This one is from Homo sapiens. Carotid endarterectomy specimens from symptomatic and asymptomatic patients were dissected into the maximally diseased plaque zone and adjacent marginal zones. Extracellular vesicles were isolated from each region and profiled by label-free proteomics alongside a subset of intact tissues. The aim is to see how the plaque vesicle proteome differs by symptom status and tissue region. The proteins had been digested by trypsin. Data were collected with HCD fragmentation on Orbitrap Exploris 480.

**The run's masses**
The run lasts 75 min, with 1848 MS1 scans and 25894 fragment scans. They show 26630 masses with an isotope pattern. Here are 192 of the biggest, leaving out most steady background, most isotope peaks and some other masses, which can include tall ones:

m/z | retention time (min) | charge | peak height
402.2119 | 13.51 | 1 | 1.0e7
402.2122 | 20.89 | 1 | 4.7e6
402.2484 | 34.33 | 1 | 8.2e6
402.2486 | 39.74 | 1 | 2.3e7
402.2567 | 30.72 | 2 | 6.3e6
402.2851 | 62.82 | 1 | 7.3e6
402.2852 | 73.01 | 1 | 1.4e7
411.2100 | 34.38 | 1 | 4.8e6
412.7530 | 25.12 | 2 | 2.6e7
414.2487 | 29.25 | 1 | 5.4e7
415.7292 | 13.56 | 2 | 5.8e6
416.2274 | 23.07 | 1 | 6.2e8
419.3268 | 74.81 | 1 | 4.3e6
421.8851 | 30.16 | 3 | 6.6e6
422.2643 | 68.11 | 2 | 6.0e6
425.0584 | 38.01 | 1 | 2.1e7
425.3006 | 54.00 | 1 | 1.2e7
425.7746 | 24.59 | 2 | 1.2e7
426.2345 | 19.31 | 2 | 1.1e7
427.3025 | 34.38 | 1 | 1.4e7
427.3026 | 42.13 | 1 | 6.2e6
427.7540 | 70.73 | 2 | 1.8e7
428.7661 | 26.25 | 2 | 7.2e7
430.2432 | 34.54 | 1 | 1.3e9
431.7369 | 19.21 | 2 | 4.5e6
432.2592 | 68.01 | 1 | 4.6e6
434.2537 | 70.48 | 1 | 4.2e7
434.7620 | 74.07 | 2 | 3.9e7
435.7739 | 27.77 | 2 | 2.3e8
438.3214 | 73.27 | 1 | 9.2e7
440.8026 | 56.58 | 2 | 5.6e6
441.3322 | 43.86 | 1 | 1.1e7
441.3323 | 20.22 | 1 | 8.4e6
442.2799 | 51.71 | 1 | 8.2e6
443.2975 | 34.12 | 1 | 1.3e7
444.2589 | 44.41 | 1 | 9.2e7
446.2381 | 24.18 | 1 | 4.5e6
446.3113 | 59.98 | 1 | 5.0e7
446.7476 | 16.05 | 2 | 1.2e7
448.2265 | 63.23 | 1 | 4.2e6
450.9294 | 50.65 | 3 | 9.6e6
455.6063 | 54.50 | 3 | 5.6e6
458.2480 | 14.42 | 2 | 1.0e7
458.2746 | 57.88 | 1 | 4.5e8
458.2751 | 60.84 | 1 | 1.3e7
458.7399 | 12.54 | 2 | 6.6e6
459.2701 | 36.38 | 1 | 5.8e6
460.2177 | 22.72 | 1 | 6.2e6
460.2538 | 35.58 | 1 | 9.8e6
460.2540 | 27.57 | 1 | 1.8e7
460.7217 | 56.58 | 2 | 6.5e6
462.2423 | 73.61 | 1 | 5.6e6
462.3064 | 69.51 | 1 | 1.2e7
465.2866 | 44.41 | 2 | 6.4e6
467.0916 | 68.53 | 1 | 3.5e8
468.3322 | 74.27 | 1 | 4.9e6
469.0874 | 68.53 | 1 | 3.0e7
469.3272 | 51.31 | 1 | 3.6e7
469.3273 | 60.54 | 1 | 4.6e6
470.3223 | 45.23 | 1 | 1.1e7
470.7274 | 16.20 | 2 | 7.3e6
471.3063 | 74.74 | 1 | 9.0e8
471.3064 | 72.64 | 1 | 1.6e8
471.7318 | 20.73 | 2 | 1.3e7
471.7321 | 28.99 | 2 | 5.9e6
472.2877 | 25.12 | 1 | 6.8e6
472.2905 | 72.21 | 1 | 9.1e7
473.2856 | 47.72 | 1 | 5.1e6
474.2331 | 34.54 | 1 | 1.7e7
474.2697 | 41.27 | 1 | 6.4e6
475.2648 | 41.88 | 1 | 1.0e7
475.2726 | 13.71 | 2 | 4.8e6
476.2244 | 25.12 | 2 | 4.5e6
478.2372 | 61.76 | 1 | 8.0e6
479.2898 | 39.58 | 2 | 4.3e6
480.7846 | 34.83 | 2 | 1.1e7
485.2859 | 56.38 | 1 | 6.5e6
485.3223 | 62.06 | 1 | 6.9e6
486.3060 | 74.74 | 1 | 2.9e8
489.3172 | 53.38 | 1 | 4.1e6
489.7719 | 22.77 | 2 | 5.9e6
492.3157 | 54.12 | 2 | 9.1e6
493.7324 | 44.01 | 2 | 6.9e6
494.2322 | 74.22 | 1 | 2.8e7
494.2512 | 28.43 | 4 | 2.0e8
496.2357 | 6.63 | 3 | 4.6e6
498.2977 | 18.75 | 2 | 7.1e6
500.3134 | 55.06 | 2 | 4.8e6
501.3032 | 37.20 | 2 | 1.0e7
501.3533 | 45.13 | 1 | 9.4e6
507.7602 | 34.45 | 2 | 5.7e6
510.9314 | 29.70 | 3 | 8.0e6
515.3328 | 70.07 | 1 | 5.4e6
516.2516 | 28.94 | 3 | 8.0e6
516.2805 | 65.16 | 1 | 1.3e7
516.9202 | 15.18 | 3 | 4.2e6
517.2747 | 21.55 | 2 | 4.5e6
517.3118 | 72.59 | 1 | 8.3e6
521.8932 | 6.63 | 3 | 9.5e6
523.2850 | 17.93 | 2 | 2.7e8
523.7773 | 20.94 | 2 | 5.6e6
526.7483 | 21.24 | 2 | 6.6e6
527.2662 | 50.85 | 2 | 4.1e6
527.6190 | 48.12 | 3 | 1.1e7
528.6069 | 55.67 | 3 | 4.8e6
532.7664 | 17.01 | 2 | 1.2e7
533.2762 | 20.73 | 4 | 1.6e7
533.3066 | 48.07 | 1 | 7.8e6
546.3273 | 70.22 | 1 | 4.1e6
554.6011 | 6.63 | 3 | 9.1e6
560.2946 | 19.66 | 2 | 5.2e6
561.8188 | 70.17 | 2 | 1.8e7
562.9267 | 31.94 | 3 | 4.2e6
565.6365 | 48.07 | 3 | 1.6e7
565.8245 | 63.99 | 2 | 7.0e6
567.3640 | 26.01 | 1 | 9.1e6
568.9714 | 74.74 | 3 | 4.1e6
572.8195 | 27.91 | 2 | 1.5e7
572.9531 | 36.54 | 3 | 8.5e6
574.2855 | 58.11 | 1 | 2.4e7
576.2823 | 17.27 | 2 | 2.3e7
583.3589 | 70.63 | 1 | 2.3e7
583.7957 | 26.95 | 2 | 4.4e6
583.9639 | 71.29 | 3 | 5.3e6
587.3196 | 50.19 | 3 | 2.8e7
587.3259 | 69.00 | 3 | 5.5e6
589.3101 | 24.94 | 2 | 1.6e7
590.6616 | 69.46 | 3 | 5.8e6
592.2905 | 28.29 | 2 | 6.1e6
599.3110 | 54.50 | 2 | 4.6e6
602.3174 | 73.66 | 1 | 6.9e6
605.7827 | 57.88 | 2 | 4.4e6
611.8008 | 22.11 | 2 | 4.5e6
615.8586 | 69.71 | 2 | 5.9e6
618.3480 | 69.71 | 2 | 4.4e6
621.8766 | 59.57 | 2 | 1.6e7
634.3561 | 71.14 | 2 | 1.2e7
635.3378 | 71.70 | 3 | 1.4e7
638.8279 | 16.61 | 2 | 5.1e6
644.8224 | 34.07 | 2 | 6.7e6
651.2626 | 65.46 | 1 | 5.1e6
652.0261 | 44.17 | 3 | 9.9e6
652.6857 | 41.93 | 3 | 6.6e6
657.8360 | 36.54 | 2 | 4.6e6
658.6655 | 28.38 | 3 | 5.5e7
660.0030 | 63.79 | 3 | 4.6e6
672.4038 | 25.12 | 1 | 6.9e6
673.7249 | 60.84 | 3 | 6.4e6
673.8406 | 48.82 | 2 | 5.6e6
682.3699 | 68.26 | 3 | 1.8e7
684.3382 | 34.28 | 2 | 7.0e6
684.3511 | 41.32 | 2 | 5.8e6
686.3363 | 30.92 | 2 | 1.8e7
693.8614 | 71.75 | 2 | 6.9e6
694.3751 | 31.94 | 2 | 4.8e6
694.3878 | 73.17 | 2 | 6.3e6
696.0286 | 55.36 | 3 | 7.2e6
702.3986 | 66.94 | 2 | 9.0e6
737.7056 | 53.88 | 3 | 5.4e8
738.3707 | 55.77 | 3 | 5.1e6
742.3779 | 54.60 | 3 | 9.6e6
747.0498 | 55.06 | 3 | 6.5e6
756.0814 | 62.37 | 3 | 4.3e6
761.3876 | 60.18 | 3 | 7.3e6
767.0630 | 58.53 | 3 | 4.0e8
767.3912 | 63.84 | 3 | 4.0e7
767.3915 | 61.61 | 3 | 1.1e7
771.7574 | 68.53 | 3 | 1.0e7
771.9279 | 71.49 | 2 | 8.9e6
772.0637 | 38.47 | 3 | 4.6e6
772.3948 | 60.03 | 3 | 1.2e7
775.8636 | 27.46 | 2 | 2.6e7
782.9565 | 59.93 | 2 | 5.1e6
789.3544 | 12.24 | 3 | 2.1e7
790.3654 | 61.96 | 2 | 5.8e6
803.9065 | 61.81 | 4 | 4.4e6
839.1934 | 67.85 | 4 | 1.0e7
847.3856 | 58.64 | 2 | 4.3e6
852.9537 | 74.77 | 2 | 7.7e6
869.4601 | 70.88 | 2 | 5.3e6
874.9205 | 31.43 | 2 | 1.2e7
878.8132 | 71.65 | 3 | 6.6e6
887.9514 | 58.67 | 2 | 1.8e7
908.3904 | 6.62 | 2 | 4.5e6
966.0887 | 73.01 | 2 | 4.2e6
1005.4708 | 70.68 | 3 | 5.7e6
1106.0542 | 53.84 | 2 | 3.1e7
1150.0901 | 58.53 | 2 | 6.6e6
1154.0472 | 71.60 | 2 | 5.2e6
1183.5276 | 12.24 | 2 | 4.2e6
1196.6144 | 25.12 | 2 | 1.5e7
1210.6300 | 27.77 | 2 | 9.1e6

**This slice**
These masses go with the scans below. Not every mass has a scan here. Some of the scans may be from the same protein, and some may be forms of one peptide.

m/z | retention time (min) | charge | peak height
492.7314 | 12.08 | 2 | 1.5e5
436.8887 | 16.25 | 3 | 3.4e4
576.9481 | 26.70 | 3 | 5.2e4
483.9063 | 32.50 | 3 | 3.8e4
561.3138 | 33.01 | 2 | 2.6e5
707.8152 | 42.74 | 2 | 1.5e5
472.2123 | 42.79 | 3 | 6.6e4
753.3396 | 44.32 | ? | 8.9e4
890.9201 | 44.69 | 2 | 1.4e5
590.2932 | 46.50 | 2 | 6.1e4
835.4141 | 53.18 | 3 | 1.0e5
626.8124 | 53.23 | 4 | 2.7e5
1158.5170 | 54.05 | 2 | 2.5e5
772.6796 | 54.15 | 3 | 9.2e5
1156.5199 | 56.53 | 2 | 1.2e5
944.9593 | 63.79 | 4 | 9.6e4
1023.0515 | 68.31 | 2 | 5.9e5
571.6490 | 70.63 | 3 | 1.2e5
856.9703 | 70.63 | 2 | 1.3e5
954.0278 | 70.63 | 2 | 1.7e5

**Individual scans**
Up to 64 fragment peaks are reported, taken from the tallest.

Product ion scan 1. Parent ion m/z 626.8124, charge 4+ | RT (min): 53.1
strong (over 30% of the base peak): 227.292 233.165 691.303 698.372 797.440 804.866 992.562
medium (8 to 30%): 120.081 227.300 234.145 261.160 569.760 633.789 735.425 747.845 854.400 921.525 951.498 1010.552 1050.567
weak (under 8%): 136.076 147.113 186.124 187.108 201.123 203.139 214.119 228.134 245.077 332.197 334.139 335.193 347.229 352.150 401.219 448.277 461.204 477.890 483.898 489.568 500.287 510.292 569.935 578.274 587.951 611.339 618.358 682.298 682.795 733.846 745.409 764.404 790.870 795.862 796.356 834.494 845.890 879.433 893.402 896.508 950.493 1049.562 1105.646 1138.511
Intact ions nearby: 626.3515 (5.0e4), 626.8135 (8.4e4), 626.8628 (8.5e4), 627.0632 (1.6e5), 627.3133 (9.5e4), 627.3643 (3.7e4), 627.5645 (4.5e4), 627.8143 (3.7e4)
Top candidate: DELLRHDSGDQDINVVSTYISK
Posterior probability: 99%
Other contenders: n/a
Source protein: 5'-nucleotidase (NT5E, P21589)
Annotation: b(12) 2+ = 691.30; b(14) 2+ = 804.87; y(6) = 698.37; y(7) = 797.44; b(13) 2+ = 747.85; y(9) = 1010.55; b(11) 2+ = 633.79; b(15) 2+ = 854.40; b(10) 2+ = 569.76; y(2) = 234.15; internal NV-CO = 186.12; b(12)-NH3 2+ = 682.80; y(8) = 896.51; y(4) = 510.29; y(5) = 611.34; imm(Y) = 136.08; internal STY-H2O = 334.14; b(2) = 245.08; y(1) = 147.11; b(14)-NH3 2+ = 796.36; y(3) = 347.23; internal STY = 352.15; internal NV = 214.12; b(12) 3+ = 461.20; b(7) = 879.43; b(6) = 764.40; b(15) 3+ = 569.94; b(14)-H2O 2+ = 795.86; b(12)-H2O 2+ = 682.30; b(10) = 1138.51; internal IS = 201.12; internal IN = 228.13; b(15)-NH3 2+ = 845.89; internal VS = 187.11
Apparently also in the isolation window: FLASVSTVLTSK (2+, m/z 626.86): b(2) = 261.16; b(3) = 332.20; y(3) = 335.19; y(4) = 448.28; y(7) = 735.43; y(8) = 834.49; y(9) = 921.53; y(10) = 992.56; y(11) = 1105.65

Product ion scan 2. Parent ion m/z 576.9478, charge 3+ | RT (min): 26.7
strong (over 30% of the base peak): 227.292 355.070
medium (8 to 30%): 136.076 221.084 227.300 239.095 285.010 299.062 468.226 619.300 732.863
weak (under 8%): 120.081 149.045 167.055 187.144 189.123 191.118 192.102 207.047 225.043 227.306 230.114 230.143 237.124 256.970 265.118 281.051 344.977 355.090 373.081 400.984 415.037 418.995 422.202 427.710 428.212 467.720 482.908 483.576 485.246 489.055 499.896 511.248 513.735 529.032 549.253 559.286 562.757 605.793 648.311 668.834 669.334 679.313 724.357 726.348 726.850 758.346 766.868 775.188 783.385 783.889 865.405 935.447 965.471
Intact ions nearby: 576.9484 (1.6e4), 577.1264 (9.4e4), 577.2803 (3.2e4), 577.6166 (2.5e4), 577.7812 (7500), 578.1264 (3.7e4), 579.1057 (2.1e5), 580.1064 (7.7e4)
Top candidate: YTQVLW[Trp->Kynurenin]SGSEDQRR
Posterior probability: 75%
Other contenders: something unlisted (confidence 25%)
Source protein: Integrin alpha-3 (ITGA3, P26006), if the peptide is right
Annotation: y(12) 2+ = 732.86; imm(Y) = 136.08; y(10) 2+ = 619.30; y(11) 2+ M+1 = 669.33; y(11) 2+ = 668.83; a(2) = 237.12; y(9) 2+ = 562.76; y(13) 2+ M+1 = 783.89; y(8) 2+ = 467.72; y(13) 2+ = 783.39; b(7)-NH3 = 865.41; y(3) 2+ = 230.14; b(2) = 265.12

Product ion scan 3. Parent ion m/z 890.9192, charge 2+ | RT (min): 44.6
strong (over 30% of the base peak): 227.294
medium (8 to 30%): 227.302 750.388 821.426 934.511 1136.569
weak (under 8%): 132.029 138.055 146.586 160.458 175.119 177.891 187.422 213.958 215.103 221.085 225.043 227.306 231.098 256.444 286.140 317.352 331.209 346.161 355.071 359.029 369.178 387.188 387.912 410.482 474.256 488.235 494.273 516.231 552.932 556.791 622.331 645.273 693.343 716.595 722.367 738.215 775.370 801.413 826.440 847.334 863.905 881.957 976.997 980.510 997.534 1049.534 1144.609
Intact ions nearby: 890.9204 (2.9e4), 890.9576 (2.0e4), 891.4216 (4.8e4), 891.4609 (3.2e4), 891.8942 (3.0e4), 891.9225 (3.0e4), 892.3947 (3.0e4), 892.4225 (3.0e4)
Top candidate: VDATEESDLAQQYGVR
Posterior probability: 99%
Other contenders: n/a
Source protein: Protein disulfide-isomerase (P4HB, P07237)
Annotation: y(10) = 1136.57; y(7) = 821.43; y(6) = 750.39; y(8) = 934.51; y(9) = 1049.53; y(3) = 331.21; y(5) = 622.33; y(1) = 175.12; y(4) = 494.27; b(3) = 286.14; b(4)-H2O = 369.18; b(4) = 387.19; b(2) = 215.10; b(5) = 516.23; b(8) = 847.33; b(6) = 645.27; a(5) = 488.24

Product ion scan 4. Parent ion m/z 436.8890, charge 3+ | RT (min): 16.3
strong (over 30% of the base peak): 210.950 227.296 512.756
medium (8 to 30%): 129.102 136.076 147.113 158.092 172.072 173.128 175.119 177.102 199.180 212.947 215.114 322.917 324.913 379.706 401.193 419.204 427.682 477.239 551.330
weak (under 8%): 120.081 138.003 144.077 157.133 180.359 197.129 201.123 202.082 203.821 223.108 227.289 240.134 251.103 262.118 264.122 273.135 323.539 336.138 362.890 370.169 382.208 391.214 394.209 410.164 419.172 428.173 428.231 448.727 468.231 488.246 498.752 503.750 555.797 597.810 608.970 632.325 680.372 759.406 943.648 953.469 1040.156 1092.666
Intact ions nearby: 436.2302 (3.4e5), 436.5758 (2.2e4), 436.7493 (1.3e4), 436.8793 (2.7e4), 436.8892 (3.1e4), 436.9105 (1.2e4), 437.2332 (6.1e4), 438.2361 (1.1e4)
Top candidate: NGLAGDTETFRK
Posterior probability: 99%
Other contenders: n/a
Source protein: Chondroitin sulfate proteoglycan 4 (CSPG4, Q6UVK1)
Annotation: y(9) 2+ = 512.76; y(8) 2+ = 477.24; b(2) = 172.07; y(1)-H2O = 129.10; y(1) = 147.11; y(4) = 551.33; y(11) 2+ = 597.81; y(5) = 680.37; imm(F) = 120.08; y(6) 2+ = 391.21; y(7) 2+ = 448.73; y(9)-H2O 2+ = 503.75; y(8) = 953.47; y(8)-H2O 2+ = 468.23; a(2) = 144.08; y(6)-H2O 2+ = 382.21

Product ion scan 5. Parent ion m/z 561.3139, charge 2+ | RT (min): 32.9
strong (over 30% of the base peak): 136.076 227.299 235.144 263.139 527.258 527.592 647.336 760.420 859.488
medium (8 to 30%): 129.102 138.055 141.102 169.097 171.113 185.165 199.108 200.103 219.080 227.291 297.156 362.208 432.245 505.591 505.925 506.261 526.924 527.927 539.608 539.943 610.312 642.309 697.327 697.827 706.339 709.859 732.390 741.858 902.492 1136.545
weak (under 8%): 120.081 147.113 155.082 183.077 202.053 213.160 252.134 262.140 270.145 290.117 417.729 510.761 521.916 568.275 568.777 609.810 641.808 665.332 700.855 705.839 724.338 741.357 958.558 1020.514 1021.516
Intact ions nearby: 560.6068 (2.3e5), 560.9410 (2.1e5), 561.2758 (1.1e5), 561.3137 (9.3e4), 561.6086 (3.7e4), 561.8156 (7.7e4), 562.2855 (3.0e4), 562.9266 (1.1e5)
Top candidate: YVVISQGLDK
Posterior probability: 99%
Other contenders: n/a
Source protein: Prolow-density lipoprotein receptor-related protein 1 (LRP1, Q07954)
Annotation: a(2) = 235.14; y(8) = 859.49; b(2) = 263.14; imm(Y) = 136.08; y(6) = 647.34; y(7) = 760.42; internal GL = 171.11; b(3) = 362.21; y(1)-H2O = 129.10; internal VI-CO = 185.17; y(4) = 432.25; y(1) = 147.11; internal VI = 213.16; y(9) = 958.56; y(2) = 262.14

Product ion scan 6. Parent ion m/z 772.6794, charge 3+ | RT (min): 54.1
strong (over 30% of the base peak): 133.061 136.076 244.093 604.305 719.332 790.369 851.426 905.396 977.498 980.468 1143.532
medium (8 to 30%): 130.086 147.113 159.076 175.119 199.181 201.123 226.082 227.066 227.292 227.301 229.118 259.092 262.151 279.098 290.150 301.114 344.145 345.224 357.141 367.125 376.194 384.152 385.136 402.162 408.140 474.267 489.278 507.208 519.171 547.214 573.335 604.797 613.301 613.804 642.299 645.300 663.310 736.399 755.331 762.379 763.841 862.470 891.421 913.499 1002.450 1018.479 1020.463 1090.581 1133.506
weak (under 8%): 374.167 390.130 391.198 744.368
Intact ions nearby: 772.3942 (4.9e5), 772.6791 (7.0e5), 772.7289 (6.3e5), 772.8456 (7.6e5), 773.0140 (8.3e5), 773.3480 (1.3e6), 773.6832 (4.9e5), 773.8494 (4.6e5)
Top candidate: VW[Trp->Kynurenin]TSGQVEEYDLDADDINSR
Posterior probability: 90%
Other contenders: n/a
Source protein: Aquaporin-1 (AQP1, P29972)
Annotation: y(8) = 905.40; y(7) = 790.37; y(6) = 719.33; imm(Y) = 136.08; y(5) = 604.31; y(9) = 1018.48; y(10) = 1133.51; y(4) = 489.28; y(3) = 376.19; b(7) = 762.38; b(9) = 1020.46; y(1) = 175.12; b(6) = 663.31; b(2) = 290.15; internal DLD = 344.15; b(6)-H2O = 645.30; y(2) = 262.15; internal EYD = 408.14; b(8) = 891.42; b(9)-H2O = 1002.45; internal YDLD = 507.21; b(7)-H2O = 744.37; internal EYD-H2O = 390.13; internal TSGQ = 374.17; b(3) = 391.20

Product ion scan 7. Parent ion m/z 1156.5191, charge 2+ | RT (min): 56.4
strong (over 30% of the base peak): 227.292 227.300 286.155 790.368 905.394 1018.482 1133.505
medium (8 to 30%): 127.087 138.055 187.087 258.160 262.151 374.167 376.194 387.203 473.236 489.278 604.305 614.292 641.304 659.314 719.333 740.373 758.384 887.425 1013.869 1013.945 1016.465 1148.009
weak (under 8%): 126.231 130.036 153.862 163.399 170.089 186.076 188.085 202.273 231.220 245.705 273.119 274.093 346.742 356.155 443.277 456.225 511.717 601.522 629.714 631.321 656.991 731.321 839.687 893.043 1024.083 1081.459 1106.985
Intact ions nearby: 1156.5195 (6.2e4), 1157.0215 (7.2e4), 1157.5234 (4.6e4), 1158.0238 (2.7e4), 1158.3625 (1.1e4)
Compared with scan 6, this peptide measures about 3.99 Da lighter. Recurring here: that scan's y(3), y(4), y(5), y(6), y(7), y(8), y(9) and y(10). Shifted by that mass: scan 6's b(2) to 286.16, b(3) to 387.20, b(6) to 659.31, b(7) to 758.38, b(8) to 887.43.
Top candidate: VWTSGQVEEYDLDADDINSR
Posterior probability: 99%
Other contenders: n/a
Source protein: Aquaporin-1 (AQP1, P29972)
Annotation: y(10) = 1133.51; b(2) = 286.16; y(8) = 905.39; y(9) = 1018.48; y(7) = 790.37; y(3) = 376.19; p-NH3 2+ = 1148.01; b(6) = 659.31; a(2) = 258.16; y(4) = 489.28; b(7) = 758.38; y(5) = 604.31; y(6) = 719.33; y(2) = 262.15; b(3) = 387.20; b(6)-H2O = 641.30; y(18) 2+ = 1013.95; b(8) = 887.43; internal TSGQ = 374.17; b(7)-H2O = 740.37; b(9) = 1016.47; b(4)-H2O = 456.23; y(19) 2+ = 1106.99; internal SGQ = 273.12; a(6) = 631.32

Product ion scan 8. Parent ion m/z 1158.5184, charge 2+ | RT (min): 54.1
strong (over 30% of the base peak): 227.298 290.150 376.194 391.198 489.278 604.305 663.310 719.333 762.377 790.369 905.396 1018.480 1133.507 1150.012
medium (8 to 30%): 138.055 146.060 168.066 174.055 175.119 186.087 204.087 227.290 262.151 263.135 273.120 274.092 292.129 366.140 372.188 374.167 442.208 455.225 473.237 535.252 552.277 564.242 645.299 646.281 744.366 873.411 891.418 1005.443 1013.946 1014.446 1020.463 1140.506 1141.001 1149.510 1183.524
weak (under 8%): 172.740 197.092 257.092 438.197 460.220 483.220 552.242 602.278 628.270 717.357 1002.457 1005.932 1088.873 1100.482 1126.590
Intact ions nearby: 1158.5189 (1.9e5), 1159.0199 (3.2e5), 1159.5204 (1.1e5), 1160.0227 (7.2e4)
The same neutral mass as scan 6, at another charge and at about the same time. Recurring here: scan 6's y(3), y(4), y(5), y(6), y(7), y(8), y(9) and y(10).
Top candidate: VW[Trp->Kynurenin]TSGQVEEYDLDADDINSR
Posterior probability: 90%
Other contenders: n/a
Source protein: Aquaporin-1 (AQP1, P29972)
Annotation: y(10) = 1133.51; y(7) = 790.37; y(8) = 905.40; y(5) = 604.31; y(9) = 1018.48; y(3) = 376.19; b(2) = 290.15; p-NH3 2+ = 1150.01; y(4) = 489.28; b(6) = 663.31; b(3) = 391.20; b(7) = 762.38; y(6) = 719.33; b(6)-H2O = 645.30; internal TSGQ = 374.17; p-H2O 2+ = 1149.51; b(7)-H2O = 744.37; y(18) 2+ M+1 = 1014.45; b(9) = 1020.46; y(2) = 262.15; internal SGQV = 372.19; b(6)-NH3 = 646.28; b(8) = 891.42; y(18) 2+ = 1013.95; b(8)-H2O = 873.41; internal W[Trp->Kynurenin]T = 292.13; internal SGQ = 273.12; y(1) = 175.12; b(5) = 535.25; internal GQ = 186.09; b(10) = 1183.52; b(4)-H2O = 460.22; b(9)-H2O = 1002.46

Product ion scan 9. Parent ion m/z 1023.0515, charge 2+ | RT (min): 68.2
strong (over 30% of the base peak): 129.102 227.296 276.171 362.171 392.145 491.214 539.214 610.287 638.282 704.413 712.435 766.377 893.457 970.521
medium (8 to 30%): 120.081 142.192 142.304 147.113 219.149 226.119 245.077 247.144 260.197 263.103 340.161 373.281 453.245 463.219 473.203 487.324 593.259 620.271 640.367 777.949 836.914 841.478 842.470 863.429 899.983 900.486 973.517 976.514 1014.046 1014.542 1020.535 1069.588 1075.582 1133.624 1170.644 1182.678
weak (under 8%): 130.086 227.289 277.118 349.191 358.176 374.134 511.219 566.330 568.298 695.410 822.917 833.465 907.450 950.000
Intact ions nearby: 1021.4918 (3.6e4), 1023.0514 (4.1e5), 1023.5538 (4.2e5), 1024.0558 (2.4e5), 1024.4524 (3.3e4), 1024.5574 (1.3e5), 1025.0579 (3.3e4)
Top candidate: VFDEFKPLVEEPQNLIK
Posterior probability: 99%
Other contenders: n/a
Source protein: Albumin (ALB, P02768)
Annotation: b(4) = 491.21; y(6) = 712.44; b(5) = 638.28; y(1)-H2O = 129.10; a(5) = 610.29; internal FDE = 392.15; internal FK = 276.17; y(8) = 970.52; b(15) 2+ = 893.46; y(12) 2+ = 704.41; b(3) = 362.17; b(6) = 766.38; internal FDEF = 539.21; y(7) = 841.48; p-NH3 2+ = 1014.54; y(9) = 1069.59; b(9) = 1075.58; internal DE = 245.08; a(4) = 463.22; internal PQN = 340.16; b(2) = 247.14; y(2) = 260.20; y(1) = 147.11; y(13) 2+ = 777.95; y(15) 2+ M+1 = 900.49; y(14) 2+ = 842.47; b(14) 2+ = 836.91; a(2) = 219.15; b(8) = 976.51; p-H2O 2+ = 1014.05; y(16) 2+ = 973.52; y(10) = 1182.68; imm(F) = 120.08; y(3) = 373.28; b(7) = 863.43; internal PQNL = 453.25; y(4) = 487.32; b(5)-H2O = 620.27; y(11) 2+ = 640.37; y(15) 2+ = 899.98; internal PQ = 226.12; b(4)-H2O = 473.20; internal FD = 263.10; internal PLVEE = 568.30; internal EF = 277.12; y(1)-NH3 = 130.09; b(16) 2+ = 950.00; internal FDE-H2O = 374.13; y(6)-NH3 = 695.41; internal PQNLI = 566.33; y(14)-H2O 2+ = 833.47

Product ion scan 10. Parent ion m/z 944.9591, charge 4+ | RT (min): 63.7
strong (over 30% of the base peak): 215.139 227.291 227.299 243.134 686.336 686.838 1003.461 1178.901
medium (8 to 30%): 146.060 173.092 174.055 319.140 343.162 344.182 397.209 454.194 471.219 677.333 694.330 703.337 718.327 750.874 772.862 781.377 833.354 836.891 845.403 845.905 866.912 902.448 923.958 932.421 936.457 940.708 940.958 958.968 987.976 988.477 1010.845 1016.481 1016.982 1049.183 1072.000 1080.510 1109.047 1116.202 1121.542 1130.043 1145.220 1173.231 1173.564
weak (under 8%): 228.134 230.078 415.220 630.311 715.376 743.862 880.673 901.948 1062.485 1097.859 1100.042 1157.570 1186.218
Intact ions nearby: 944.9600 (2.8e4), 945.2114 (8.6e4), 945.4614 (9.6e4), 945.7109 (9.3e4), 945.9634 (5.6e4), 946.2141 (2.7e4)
Top candidate: IETAAM[Oxidation]DGTLRETLVQDNIQW[Trp->Kynurenin]PTGLAVDYHNER
Posterior probability: 90%
Other contenders: n/a
Source protein: Prolow-density lipoprotein receptor-related protein 1 (LRP1, Q07954)
Annotation: b(2) = 243.13; a(2) = 215.14; y(12) 2+ M+1 = 686.84; y(12) 2+ = 686.34; y(31) 3+ = 1178.90; y(8) = 1003.46; y(10) = 1173.56; p-NH3 4+ = 940.71; y(14) 2+ M+1 = 845.91; y(13) 2+ = 781.38; p-NH3 4+ M+1 = 940.96; y(6) = 833.35; y(17) 2+ M+1 = 1016.98; b(3) = 344.18; y(18) 2+ = 1080.51; y(14) 2+ = 845.40; y(5) = 718.33; y(16) 2+ = 958.97; y(7) = 932.42; y(14)-NH3 2+ = 836.89; y(19) 2+ = 1130.04; y(18)-NH3 2+ = 1072.00; b(13)-H2O 2+ = 694.33; y(30) 3+ = 1145.22; b(14)-H2O 2+ = 750.87; internal TA = 173.09; y(12)-H2O 2+ = 677.33; internal QDNI = 471.22; y(13)-NH3 2+ = 772.86; b(4)-H2O = 397.21; y(17) 2+ = 1016.48; y(15) 2+ M+1 = 902.45; internal QW[Trp->Kynurenin] = 319.14; y(29) 3+ = 1121.54; b(13) 2+ = 703.34; internal VQD = 343.16; b(18) 2+ = 987.98; b(11)-H2O = 1157.57; y(28) 3+ = 1097.86; y(15) 2+ = 901.95; b(20)-NH3 2+ = 1100.04; internal DN = 230.08; b(4) = 415.22; internal VQ = 228.13

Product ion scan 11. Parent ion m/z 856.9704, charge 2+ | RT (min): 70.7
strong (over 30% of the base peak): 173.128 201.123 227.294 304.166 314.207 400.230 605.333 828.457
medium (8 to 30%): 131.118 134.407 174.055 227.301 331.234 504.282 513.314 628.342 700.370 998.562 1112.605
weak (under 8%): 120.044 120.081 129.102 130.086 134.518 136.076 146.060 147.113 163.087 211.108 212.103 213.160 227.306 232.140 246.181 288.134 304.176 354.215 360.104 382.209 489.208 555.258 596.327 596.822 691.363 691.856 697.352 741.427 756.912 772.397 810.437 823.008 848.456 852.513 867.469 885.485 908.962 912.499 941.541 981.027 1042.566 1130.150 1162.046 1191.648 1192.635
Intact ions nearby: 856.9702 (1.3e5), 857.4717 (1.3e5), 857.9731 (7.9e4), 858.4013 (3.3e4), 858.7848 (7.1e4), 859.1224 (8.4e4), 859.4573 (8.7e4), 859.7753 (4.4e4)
Top candidate: TVLW[Trp->Kynurenin]PNGLSLDIPAGR
Posterior probability: 90%
Other contenders: n/a
Source protein: Prolow-density lipoprotein receptor-related protein 1 (LRP1, Q07954)
Annotation: b(2) = 201.12; y(4) = 400.23; internal LW[Trp->Kynurenin] = 304.17; y(12) 2+ = 605.33; a(2) = 173.13; b(3) = 314.21; y(8) = 828.46; y(5) = 513.31; y(13) 2+ = 700.37; b(4) = 504.28; y(10) = 998.56; y(6) = 628.34; y(11) = 1112.61; y(12)-NH3 = 1192.64; y(12)-NH3 2+ = 596.82; internal PNGL = 382.21; y(7) = 741.43; y(12)-H2O = 1191.65; y(9) = 941.54; b(8) = 885.49; y(12)-H2O 2+ = 596.33; y(2) = 232.14; b(7) = 772.40; b(8)-H2O = 867.47; y(14) 2+ = 756.91; y(13)-NH3 2+ = 691.86; internal PN = 212.10; p-NH3 2+ = 848.46; internal VL = 213.16; y(13)-H2O 2+ = 691.36; internal W[Trp->Kynurenin]P = 288.13

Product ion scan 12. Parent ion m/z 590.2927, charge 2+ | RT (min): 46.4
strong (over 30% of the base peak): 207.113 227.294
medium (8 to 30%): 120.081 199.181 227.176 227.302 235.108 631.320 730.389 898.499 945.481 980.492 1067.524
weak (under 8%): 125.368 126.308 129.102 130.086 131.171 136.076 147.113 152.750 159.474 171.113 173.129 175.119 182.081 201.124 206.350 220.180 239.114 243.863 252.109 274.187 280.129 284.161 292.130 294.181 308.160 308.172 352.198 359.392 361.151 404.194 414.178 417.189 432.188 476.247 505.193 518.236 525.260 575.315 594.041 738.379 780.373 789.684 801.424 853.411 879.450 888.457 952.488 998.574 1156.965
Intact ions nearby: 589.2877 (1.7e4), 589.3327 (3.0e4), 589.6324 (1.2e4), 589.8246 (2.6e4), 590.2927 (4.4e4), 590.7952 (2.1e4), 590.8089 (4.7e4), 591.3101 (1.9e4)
Top candidate: SFGSAVITHNF
Posterior probability: 99%
Other contenders: n/a
Source protein: Aquaporin-1 (AQP1, P29972)
Annotation: a(2) = 207.11; y(9) = 945.48; b(2) = 235.11; imm(F) = 120.08; y(5) = 631.32; y(6) = 730.39; b(3) = 292.13; y(3) = 417.19; y(4) = 518.24; y(8) = 888.46; y(7) = 801.42; y(2) = 280.13; internal ITH = 352.20; b(5)-H2O = 432.19; b(4)-H2O = 361.15

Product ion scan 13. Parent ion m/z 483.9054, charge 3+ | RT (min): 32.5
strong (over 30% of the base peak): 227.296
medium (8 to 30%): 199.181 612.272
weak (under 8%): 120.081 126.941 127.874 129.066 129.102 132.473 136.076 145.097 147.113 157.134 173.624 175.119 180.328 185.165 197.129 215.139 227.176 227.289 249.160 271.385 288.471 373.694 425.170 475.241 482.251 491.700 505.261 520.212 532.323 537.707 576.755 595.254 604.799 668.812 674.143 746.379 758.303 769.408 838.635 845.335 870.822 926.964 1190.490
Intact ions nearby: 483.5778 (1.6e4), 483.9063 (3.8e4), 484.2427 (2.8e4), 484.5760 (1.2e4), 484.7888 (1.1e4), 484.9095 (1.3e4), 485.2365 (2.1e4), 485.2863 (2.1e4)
Top candidate: IIALGHSGFEM[Dioxidation]DK
Posterior probability: 90%
Other contenders: n/a
Source protein: 5'-nucleotidase (NT5E, P21589)
Annotation: y(11) 2+ = 612.27; a(2) = 199.18; y(1) = 147.11; y(7) = 845.34; y(9) 2+ = 520.21; y(10) 2+ = 576.76; b(2) = 227.18; y(12) 2+ = 668.81; y(6) = 758.30; y(1)-H2O = 129.10; y(3) = 425.17; y(8) 2+ = 491.70; imm(F) = 120.08

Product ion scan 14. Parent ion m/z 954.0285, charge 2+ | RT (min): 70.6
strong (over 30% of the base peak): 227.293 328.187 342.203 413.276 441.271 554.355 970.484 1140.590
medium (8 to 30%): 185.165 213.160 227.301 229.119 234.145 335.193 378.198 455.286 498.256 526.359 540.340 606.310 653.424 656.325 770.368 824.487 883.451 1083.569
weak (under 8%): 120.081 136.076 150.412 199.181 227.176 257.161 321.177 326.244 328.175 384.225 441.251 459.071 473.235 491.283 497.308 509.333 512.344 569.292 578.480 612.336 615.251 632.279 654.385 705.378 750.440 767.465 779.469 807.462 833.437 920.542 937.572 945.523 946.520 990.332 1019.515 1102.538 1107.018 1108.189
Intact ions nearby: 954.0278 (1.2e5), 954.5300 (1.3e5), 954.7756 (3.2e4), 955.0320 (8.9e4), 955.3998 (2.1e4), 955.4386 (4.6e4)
Top candidate: VLDLIVNGISINSAYTSK
Posterior probability: 99%
Other contenders: n/a
Source protein: Plasma membrane calcium-transporting ATPase 4 (ATP2B4, P23634)
Annotation: b(4) = 441.27; y(9) = 970.48; b(3) = 328.19; y(11) = 1140.59; b(5) = 554.36; a(4) = 413.28; internal LDL = 342.20; y(7) = 770.37; internal LDLI = 455.29; b(2) = 213.16; y(8) = 883.45; b(6) = 653.42; a(5) = 526.36; y(4) = 498.26; y(10) = 1083.57; y(3) = 335.19; b(8) = 824.49; y(6) = 656.33; a(2) = 185.17; internal LD = 229.12; y(2) = 234.15; internal LI = 227.18; b(9) = 937.57; y(5) = 569.29; internal LIV = 326.24; p-NH3 2+ = 945.52; b(7) = 767.47; b(8)-NH3 = 807.46; imm(Y) = 136.08; internal LI-CO = 199.18; b(9)-NH3 = 920.54; b(7)-NH3 = 750.44; internal IVNG = 384.23

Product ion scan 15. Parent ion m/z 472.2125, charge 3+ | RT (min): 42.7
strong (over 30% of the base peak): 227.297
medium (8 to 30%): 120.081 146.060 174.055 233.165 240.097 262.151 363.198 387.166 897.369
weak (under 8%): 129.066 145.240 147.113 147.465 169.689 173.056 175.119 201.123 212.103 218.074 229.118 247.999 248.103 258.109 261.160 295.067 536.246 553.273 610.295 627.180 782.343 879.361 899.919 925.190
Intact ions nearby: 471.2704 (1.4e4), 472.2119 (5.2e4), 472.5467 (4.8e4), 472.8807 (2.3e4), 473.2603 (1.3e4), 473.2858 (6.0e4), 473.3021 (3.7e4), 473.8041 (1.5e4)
Top candidate: EQFLDGDGW[Trp->Kynurenin]TSR
Posterior probability: 90%
Other contenders: n/a
Source protein: Calreticulin (CALR, P27797)
Annotation: imm(F) = 120.08; y(3) = 363.20; b(2)-H2O = 240.10; y(2) = 262.15; internal FL-CO = 233.17; b(3)-H2O = 387.17; y(8) = 897.37; y(5) = 610.30; y(1) = 175.12; y(4) = 553.27; internal DG = 173.06; b(2) = 258.11; internal FL = 261.16; internal GW[Trp->Kynurenin] = 248.10; y(7) = 782.34; y(4)-NH3 = 536.25; internal LD-CO = 201.12; y(8)-H2O = 879.36; internal LD = 229.12

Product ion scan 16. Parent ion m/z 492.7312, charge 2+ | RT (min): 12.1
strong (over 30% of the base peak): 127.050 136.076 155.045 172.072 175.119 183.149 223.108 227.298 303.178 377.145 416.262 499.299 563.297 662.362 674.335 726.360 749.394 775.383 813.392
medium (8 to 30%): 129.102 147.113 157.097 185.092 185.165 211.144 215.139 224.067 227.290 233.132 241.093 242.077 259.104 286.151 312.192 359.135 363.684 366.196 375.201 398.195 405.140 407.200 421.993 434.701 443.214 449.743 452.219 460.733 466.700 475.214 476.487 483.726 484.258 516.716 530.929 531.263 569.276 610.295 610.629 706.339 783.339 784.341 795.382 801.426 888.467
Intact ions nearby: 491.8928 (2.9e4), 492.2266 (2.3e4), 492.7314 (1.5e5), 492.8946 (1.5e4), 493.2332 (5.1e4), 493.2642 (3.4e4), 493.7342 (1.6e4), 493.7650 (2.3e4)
Top candidate: GNSYM[Oxidation]IQR
Posterior probability: 99%
Other contenders: n/a
Source protein: Integrin alpha-3 (ITGA3, P26006)
Annotation: y(4) = 563.30; b(2) = 172.07; y(3) = 416.26; y(6) = 813.39; y(5) = 726.36; y(1) = 175.12; y(2) = 303.18; y(6)-CH4SO = 749.39; y(4)-CH4SO = 499.30; b(2)-NH3 = 155.05; imm(Y) = 136.08; y(5)-CH4SO = 662.36; b(3) = 259.10; b(3)-H2O = 241.09; b(3)-NH3 = 242.08; y(6)-H2O 2+ = 398.20; y(5) 2+ = 363.68; p-H2O 2+ = 483.73; b(4)-NH3 = 405.14; y(2)-NH3 = 286.15; y(6)-H2O = 795.38; y(6)-CH4SO 2+ = 375.20; y(6) 2+ = 407.20; p-CH4SO 2+ = 460.73

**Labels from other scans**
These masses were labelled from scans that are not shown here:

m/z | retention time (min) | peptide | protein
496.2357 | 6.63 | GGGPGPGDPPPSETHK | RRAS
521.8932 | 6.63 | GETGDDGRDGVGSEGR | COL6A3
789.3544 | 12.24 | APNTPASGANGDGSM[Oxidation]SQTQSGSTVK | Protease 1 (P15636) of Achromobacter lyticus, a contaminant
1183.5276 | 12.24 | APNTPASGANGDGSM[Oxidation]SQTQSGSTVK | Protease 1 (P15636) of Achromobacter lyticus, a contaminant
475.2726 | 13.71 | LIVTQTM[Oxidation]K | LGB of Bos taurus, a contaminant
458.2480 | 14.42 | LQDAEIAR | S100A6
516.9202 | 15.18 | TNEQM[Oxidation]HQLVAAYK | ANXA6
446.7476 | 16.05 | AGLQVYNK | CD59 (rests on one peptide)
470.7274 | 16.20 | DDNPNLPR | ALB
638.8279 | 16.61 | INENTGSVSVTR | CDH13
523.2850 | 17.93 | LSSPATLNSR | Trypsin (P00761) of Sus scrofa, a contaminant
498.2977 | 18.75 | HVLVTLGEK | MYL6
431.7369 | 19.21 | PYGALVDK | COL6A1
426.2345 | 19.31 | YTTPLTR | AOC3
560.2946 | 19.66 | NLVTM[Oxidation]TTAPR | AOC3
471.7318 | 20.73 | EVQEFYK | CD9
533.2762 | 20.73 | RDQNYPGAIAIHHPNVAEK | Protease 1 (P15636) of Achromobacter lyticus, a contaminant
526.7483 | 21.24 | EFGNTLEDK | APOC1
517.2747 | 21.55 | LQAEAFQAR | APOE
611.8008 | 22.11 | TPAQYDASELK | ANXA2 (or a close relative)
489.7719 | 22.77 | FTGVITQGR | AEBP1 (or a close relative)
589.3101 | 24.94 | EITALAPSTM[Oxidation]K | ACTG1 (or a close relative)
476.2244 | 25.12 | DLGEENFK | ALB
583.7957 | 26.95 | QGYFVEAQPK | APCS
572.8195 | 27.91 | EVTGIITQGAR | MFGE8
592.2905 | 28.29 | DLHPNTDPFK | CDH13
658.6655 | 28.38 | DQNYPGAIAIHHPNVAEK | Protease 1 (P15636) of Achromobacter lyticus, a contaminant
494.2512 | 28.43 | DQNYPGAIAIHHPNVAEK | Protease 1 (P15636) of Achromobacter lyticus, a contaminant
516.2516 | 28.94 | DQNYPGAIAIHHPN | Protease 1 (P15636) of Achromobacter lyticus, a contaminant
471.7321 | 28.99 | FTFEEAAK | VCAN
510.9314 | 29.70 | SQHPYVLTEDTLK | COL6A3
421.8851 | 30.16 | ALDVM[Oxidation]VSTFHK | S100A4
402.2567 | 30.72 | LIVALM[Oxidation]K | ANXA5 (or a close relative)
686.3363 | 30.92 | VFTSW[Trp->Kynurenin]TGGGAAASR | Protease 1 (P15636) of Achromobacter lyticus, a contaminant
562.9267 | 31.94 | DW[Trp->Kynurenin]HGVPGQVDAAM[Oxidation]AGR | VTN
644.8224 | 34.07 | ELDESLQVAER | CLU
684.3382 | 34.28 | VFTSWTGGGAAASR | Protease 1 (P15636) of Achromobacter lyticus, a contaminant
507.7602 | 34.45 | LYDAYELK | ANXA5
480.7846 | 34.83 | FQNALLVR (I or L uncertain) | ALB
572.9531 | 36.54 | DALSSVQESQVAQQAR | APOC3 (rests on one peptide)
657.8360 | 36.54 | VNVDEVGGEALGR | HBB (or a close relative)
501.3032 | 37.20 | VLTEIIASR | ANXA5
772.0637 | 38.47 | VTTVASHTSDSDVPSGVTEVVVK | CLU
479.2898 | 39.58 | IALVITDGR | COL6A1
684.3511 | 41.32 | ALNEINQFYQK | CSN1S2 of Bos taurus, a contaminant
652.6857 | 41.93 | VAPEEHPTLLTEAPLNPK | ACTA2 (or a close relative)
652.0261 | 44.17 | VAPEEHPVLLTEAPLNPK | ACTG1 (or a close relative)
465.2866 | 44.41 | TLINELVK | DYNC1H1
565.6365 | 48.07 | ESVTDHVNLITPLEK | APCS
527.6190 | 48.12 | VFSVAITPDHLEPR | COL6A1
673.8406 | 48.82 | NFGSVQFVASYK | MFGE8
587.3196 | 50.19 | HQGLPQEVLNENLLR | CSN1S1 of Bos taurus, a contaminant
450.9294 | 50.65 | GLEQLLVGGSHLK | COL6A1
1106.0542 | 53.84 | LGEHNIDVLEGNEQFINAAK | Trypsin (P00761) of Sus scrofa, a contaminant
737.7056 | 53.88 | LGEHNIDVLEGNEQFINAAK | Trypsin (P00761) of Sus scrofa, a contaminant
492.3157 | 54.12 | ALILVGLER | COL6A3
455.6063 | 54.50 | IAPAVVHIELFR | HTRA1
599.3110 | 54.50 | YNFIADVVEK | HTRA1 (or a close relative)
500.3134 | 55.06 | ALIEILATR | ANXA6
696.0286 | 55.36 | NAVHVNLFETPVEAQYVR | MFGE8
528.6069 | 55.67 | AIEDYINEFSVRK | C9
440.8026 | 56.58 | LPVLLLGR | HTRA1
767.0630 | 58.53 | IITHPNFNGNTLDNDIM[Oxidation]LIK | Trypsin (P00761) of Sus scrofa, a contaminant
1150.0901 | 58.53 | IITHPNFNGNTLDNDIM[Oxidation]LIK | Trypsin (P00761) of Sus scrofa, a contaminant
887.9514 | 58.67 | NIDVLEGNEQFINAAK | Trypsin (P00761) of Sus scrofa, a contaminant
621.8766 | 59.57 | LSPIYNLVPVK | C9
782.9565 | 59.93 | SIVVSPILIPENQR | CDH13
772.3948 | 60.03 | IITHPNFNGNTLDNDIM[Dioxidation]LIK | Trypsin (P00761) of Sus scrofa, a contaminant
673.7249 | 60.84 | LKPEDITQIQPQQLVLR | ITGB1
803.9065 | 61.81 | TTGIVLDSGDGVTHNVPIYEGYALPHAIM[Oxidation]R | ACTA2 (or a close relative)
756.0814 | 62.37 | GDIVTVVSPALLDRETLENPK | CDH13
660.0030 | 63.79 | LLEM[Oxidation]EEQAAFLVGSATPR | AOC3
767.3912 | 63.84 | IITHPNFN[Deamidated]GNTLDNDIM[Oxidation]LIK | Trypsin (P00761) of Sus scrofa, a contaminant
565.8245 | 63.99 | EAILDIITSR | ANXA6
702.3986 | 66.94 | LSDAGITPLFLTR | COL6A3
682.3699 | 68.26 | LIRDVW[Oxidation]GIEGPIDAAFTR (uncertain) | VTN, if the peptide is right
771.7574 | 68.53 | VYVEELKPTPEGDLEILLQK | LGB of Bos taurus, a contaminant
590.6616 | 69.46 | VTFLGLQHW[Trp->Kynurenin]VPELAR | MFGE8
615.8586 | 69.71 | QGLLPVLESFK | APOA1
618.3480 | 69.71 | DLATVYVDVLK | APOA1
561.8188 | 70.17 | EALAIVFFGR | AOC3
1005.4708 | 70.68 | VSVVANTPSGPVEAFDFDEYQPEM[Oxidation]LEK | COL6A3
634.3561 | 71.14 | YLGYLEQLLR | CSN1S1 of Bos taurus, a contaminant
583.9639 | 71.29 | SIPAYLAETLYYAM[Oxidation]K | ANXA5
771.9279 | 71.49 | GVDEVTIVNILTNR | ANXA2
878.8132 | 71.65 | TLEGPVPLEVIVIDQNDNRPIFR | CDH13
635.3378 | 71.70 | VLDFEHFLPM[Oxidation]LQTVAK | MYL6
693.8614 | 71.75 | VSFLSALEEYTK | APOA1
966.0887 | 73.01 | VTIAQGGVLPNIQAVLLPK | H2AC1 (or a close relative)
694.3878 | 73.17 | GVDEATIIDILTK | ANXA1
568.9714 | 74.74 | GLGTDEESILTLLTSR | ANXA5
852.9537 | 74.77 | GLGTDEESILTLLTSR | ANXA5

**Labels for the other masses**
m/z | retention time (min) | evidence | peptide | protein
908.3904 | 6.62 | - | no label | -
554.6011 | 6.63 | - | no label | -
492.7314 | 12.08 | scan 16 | GNSYM[Oxidation]IQR | ITGA3
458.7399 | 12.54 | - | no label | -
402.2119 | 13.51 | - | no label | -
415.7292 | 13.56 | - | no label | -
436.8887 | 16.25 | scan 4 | NGLAGDTETFRK | CSPG4
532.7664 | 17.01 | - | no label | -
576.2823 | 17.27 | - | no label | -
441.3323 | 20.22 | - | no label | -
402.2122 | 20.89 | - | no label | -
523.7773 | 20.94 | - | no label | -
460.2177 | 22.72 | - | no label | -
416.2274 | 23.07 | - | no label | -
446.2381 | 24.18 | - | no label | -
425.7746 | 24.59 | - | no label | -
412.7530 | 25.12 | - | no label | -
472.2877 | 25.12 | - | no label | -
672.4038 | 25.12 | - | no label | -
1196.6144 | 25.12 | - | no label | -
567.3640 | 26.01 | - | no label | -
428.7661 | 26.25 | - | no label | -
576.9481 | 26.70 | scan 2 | YTQVLW[Trp->Kynurenin]SGSEDQRR (uncertain) | ITGA3, if the peptide is right
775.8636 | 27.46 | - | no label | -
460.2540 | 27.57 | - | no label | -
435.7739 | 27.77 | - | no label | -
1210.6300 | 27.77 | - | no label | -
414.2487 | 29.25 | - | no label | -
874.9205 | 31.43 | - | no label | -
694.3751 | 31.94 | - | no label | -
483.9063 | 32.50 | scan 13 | IIALGHSGFEM[Dioxidation]DK | NT5E
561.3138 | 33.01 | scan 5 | YVVISQGLDK | LRP1
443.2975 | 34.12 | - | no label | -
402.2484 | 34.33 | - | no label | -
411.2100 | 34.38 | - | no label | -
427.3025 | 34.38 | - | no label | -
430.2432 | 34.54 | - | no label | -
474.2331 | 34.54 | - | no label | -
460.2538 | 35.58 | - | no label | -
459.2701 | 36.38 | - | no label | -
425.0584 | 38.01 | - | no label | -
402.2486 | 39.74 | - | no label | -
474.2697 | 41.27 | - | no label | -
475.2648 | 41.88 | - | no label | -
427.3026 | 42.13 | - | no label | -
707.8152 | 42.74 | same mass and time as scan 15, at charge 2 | EQFLDGDGW[Trp->Kynurenin]TSR | CALR
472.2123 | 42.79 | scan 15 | EQFLDGDGW[Trp->Kynurenin]TSR | CALR
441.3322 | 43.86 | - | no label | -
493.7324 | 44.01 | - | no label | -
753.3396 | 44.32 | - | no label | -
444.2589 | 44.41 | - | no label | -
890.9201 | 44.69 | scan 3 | VDATEESDLAQQYGVR | P4HB
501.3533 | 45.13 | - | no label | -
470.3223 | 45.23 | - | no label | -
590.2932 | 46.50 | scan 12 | SFGSAVITHNF | AQP1
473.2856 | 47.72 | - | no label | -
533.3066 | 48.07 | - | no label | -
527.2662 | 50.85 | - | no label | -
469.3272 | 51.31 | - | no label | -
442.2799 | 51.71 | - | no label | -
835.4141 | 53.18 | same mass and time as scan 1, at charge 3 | DELLRHDSGDQDINVVSTYISK | NT5E
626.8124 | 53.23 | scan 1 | DELLRHDSGDQDINVVSTYISK | NT5E
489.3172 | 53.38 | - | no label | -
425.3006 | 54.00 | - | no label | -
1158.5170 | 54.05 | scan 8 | VW[Trp->Kynurenin]TSGQVEEYDLDADDINSR | AQP1
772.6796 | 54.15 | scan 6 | VW[Trp->Kynurenin]TSGQVEEYDLDADDINSR | AQP1
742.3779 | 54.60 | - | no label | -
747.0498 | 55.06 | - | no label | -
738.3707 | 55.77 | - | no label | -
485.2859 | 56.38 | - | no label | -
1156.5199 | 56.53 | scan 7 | VWTSGQVEEYDLDADDINSR | AQP1
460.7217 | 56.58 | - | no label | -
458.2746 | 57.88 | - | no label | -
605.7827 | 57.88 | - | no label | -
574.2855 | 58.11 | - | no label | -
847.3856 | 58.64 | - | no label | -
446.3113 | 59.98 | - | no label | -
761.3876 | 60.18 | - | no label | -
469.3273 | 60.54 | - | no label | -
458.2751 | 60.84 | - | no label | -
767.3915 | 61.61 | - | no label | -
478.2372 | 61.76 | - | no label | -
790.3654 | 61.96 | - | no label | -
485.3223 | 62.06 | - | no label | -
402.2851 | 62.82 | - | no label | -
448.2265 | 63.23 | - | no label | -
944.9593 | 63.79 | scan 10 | IETAAM[Oxidation]DGTLRETLVQDNIQW[Trp->Kynurenin]PTGLAVDYHNER | LRP1
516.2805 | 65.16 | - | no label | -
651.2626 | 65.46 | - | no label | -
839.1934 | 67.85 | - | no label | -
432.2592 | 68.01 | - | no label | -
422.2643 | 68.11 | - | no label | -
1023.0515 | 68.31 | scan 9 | VFDEFKPLVEEPQNLIK | ALB
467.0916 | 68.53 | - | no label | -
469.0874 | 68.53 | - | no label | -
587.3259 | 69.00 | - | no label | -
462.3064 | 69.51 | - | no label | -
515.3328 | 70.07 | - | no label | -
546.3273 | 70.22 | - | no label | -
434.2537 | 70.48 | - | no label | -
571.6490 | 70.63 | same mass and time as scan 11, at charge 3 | TVLW[Trp->Kynurenin]PNGLSLDIPAGR | LRP1
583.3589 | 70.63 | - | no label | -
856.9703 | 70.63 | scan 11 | TVLW[Trp->Kynurenin]PNGLSLDIPAGR | LRP1
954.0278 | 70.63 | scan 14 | VLDLIVNGISINSAYTSK | ATP2B4
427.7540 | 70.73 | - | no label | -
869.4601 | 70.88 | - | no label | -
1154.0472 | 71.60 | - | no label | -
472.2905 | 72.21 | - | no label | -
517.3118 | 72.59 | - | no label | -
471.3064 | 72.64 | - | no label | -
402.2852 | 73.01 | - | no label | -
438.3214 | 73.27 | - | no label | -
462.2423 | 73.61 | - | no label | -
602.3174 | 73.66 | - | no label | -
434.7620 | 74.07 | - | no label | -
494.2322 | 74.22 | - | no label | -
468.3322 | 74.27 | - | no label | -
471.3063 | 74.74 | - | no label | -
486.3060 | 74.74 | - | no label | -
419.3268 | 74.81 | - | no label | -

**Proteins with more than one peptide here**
- Scans 1 and 13: 2 peptides of 5'-nucleotidase (NT5E, P21589). These scans cover residues 215-227 and 513-534 of its 574 residues.
- Scans 5, 10 and 11: 3 peptides of Prolow-density lipoprotein receptor-related protein 1 (LRP1, Q07954). These scans cover residues 697-712, 2000-2009 and 4026-4058 of its 4544 residues.
- Scans 6, 7, 8 and 12: 2 peptides of Aquaporin-1 (AQP1, P29972). These scans cover residues 196-206 and 244-263 of its 269 residues.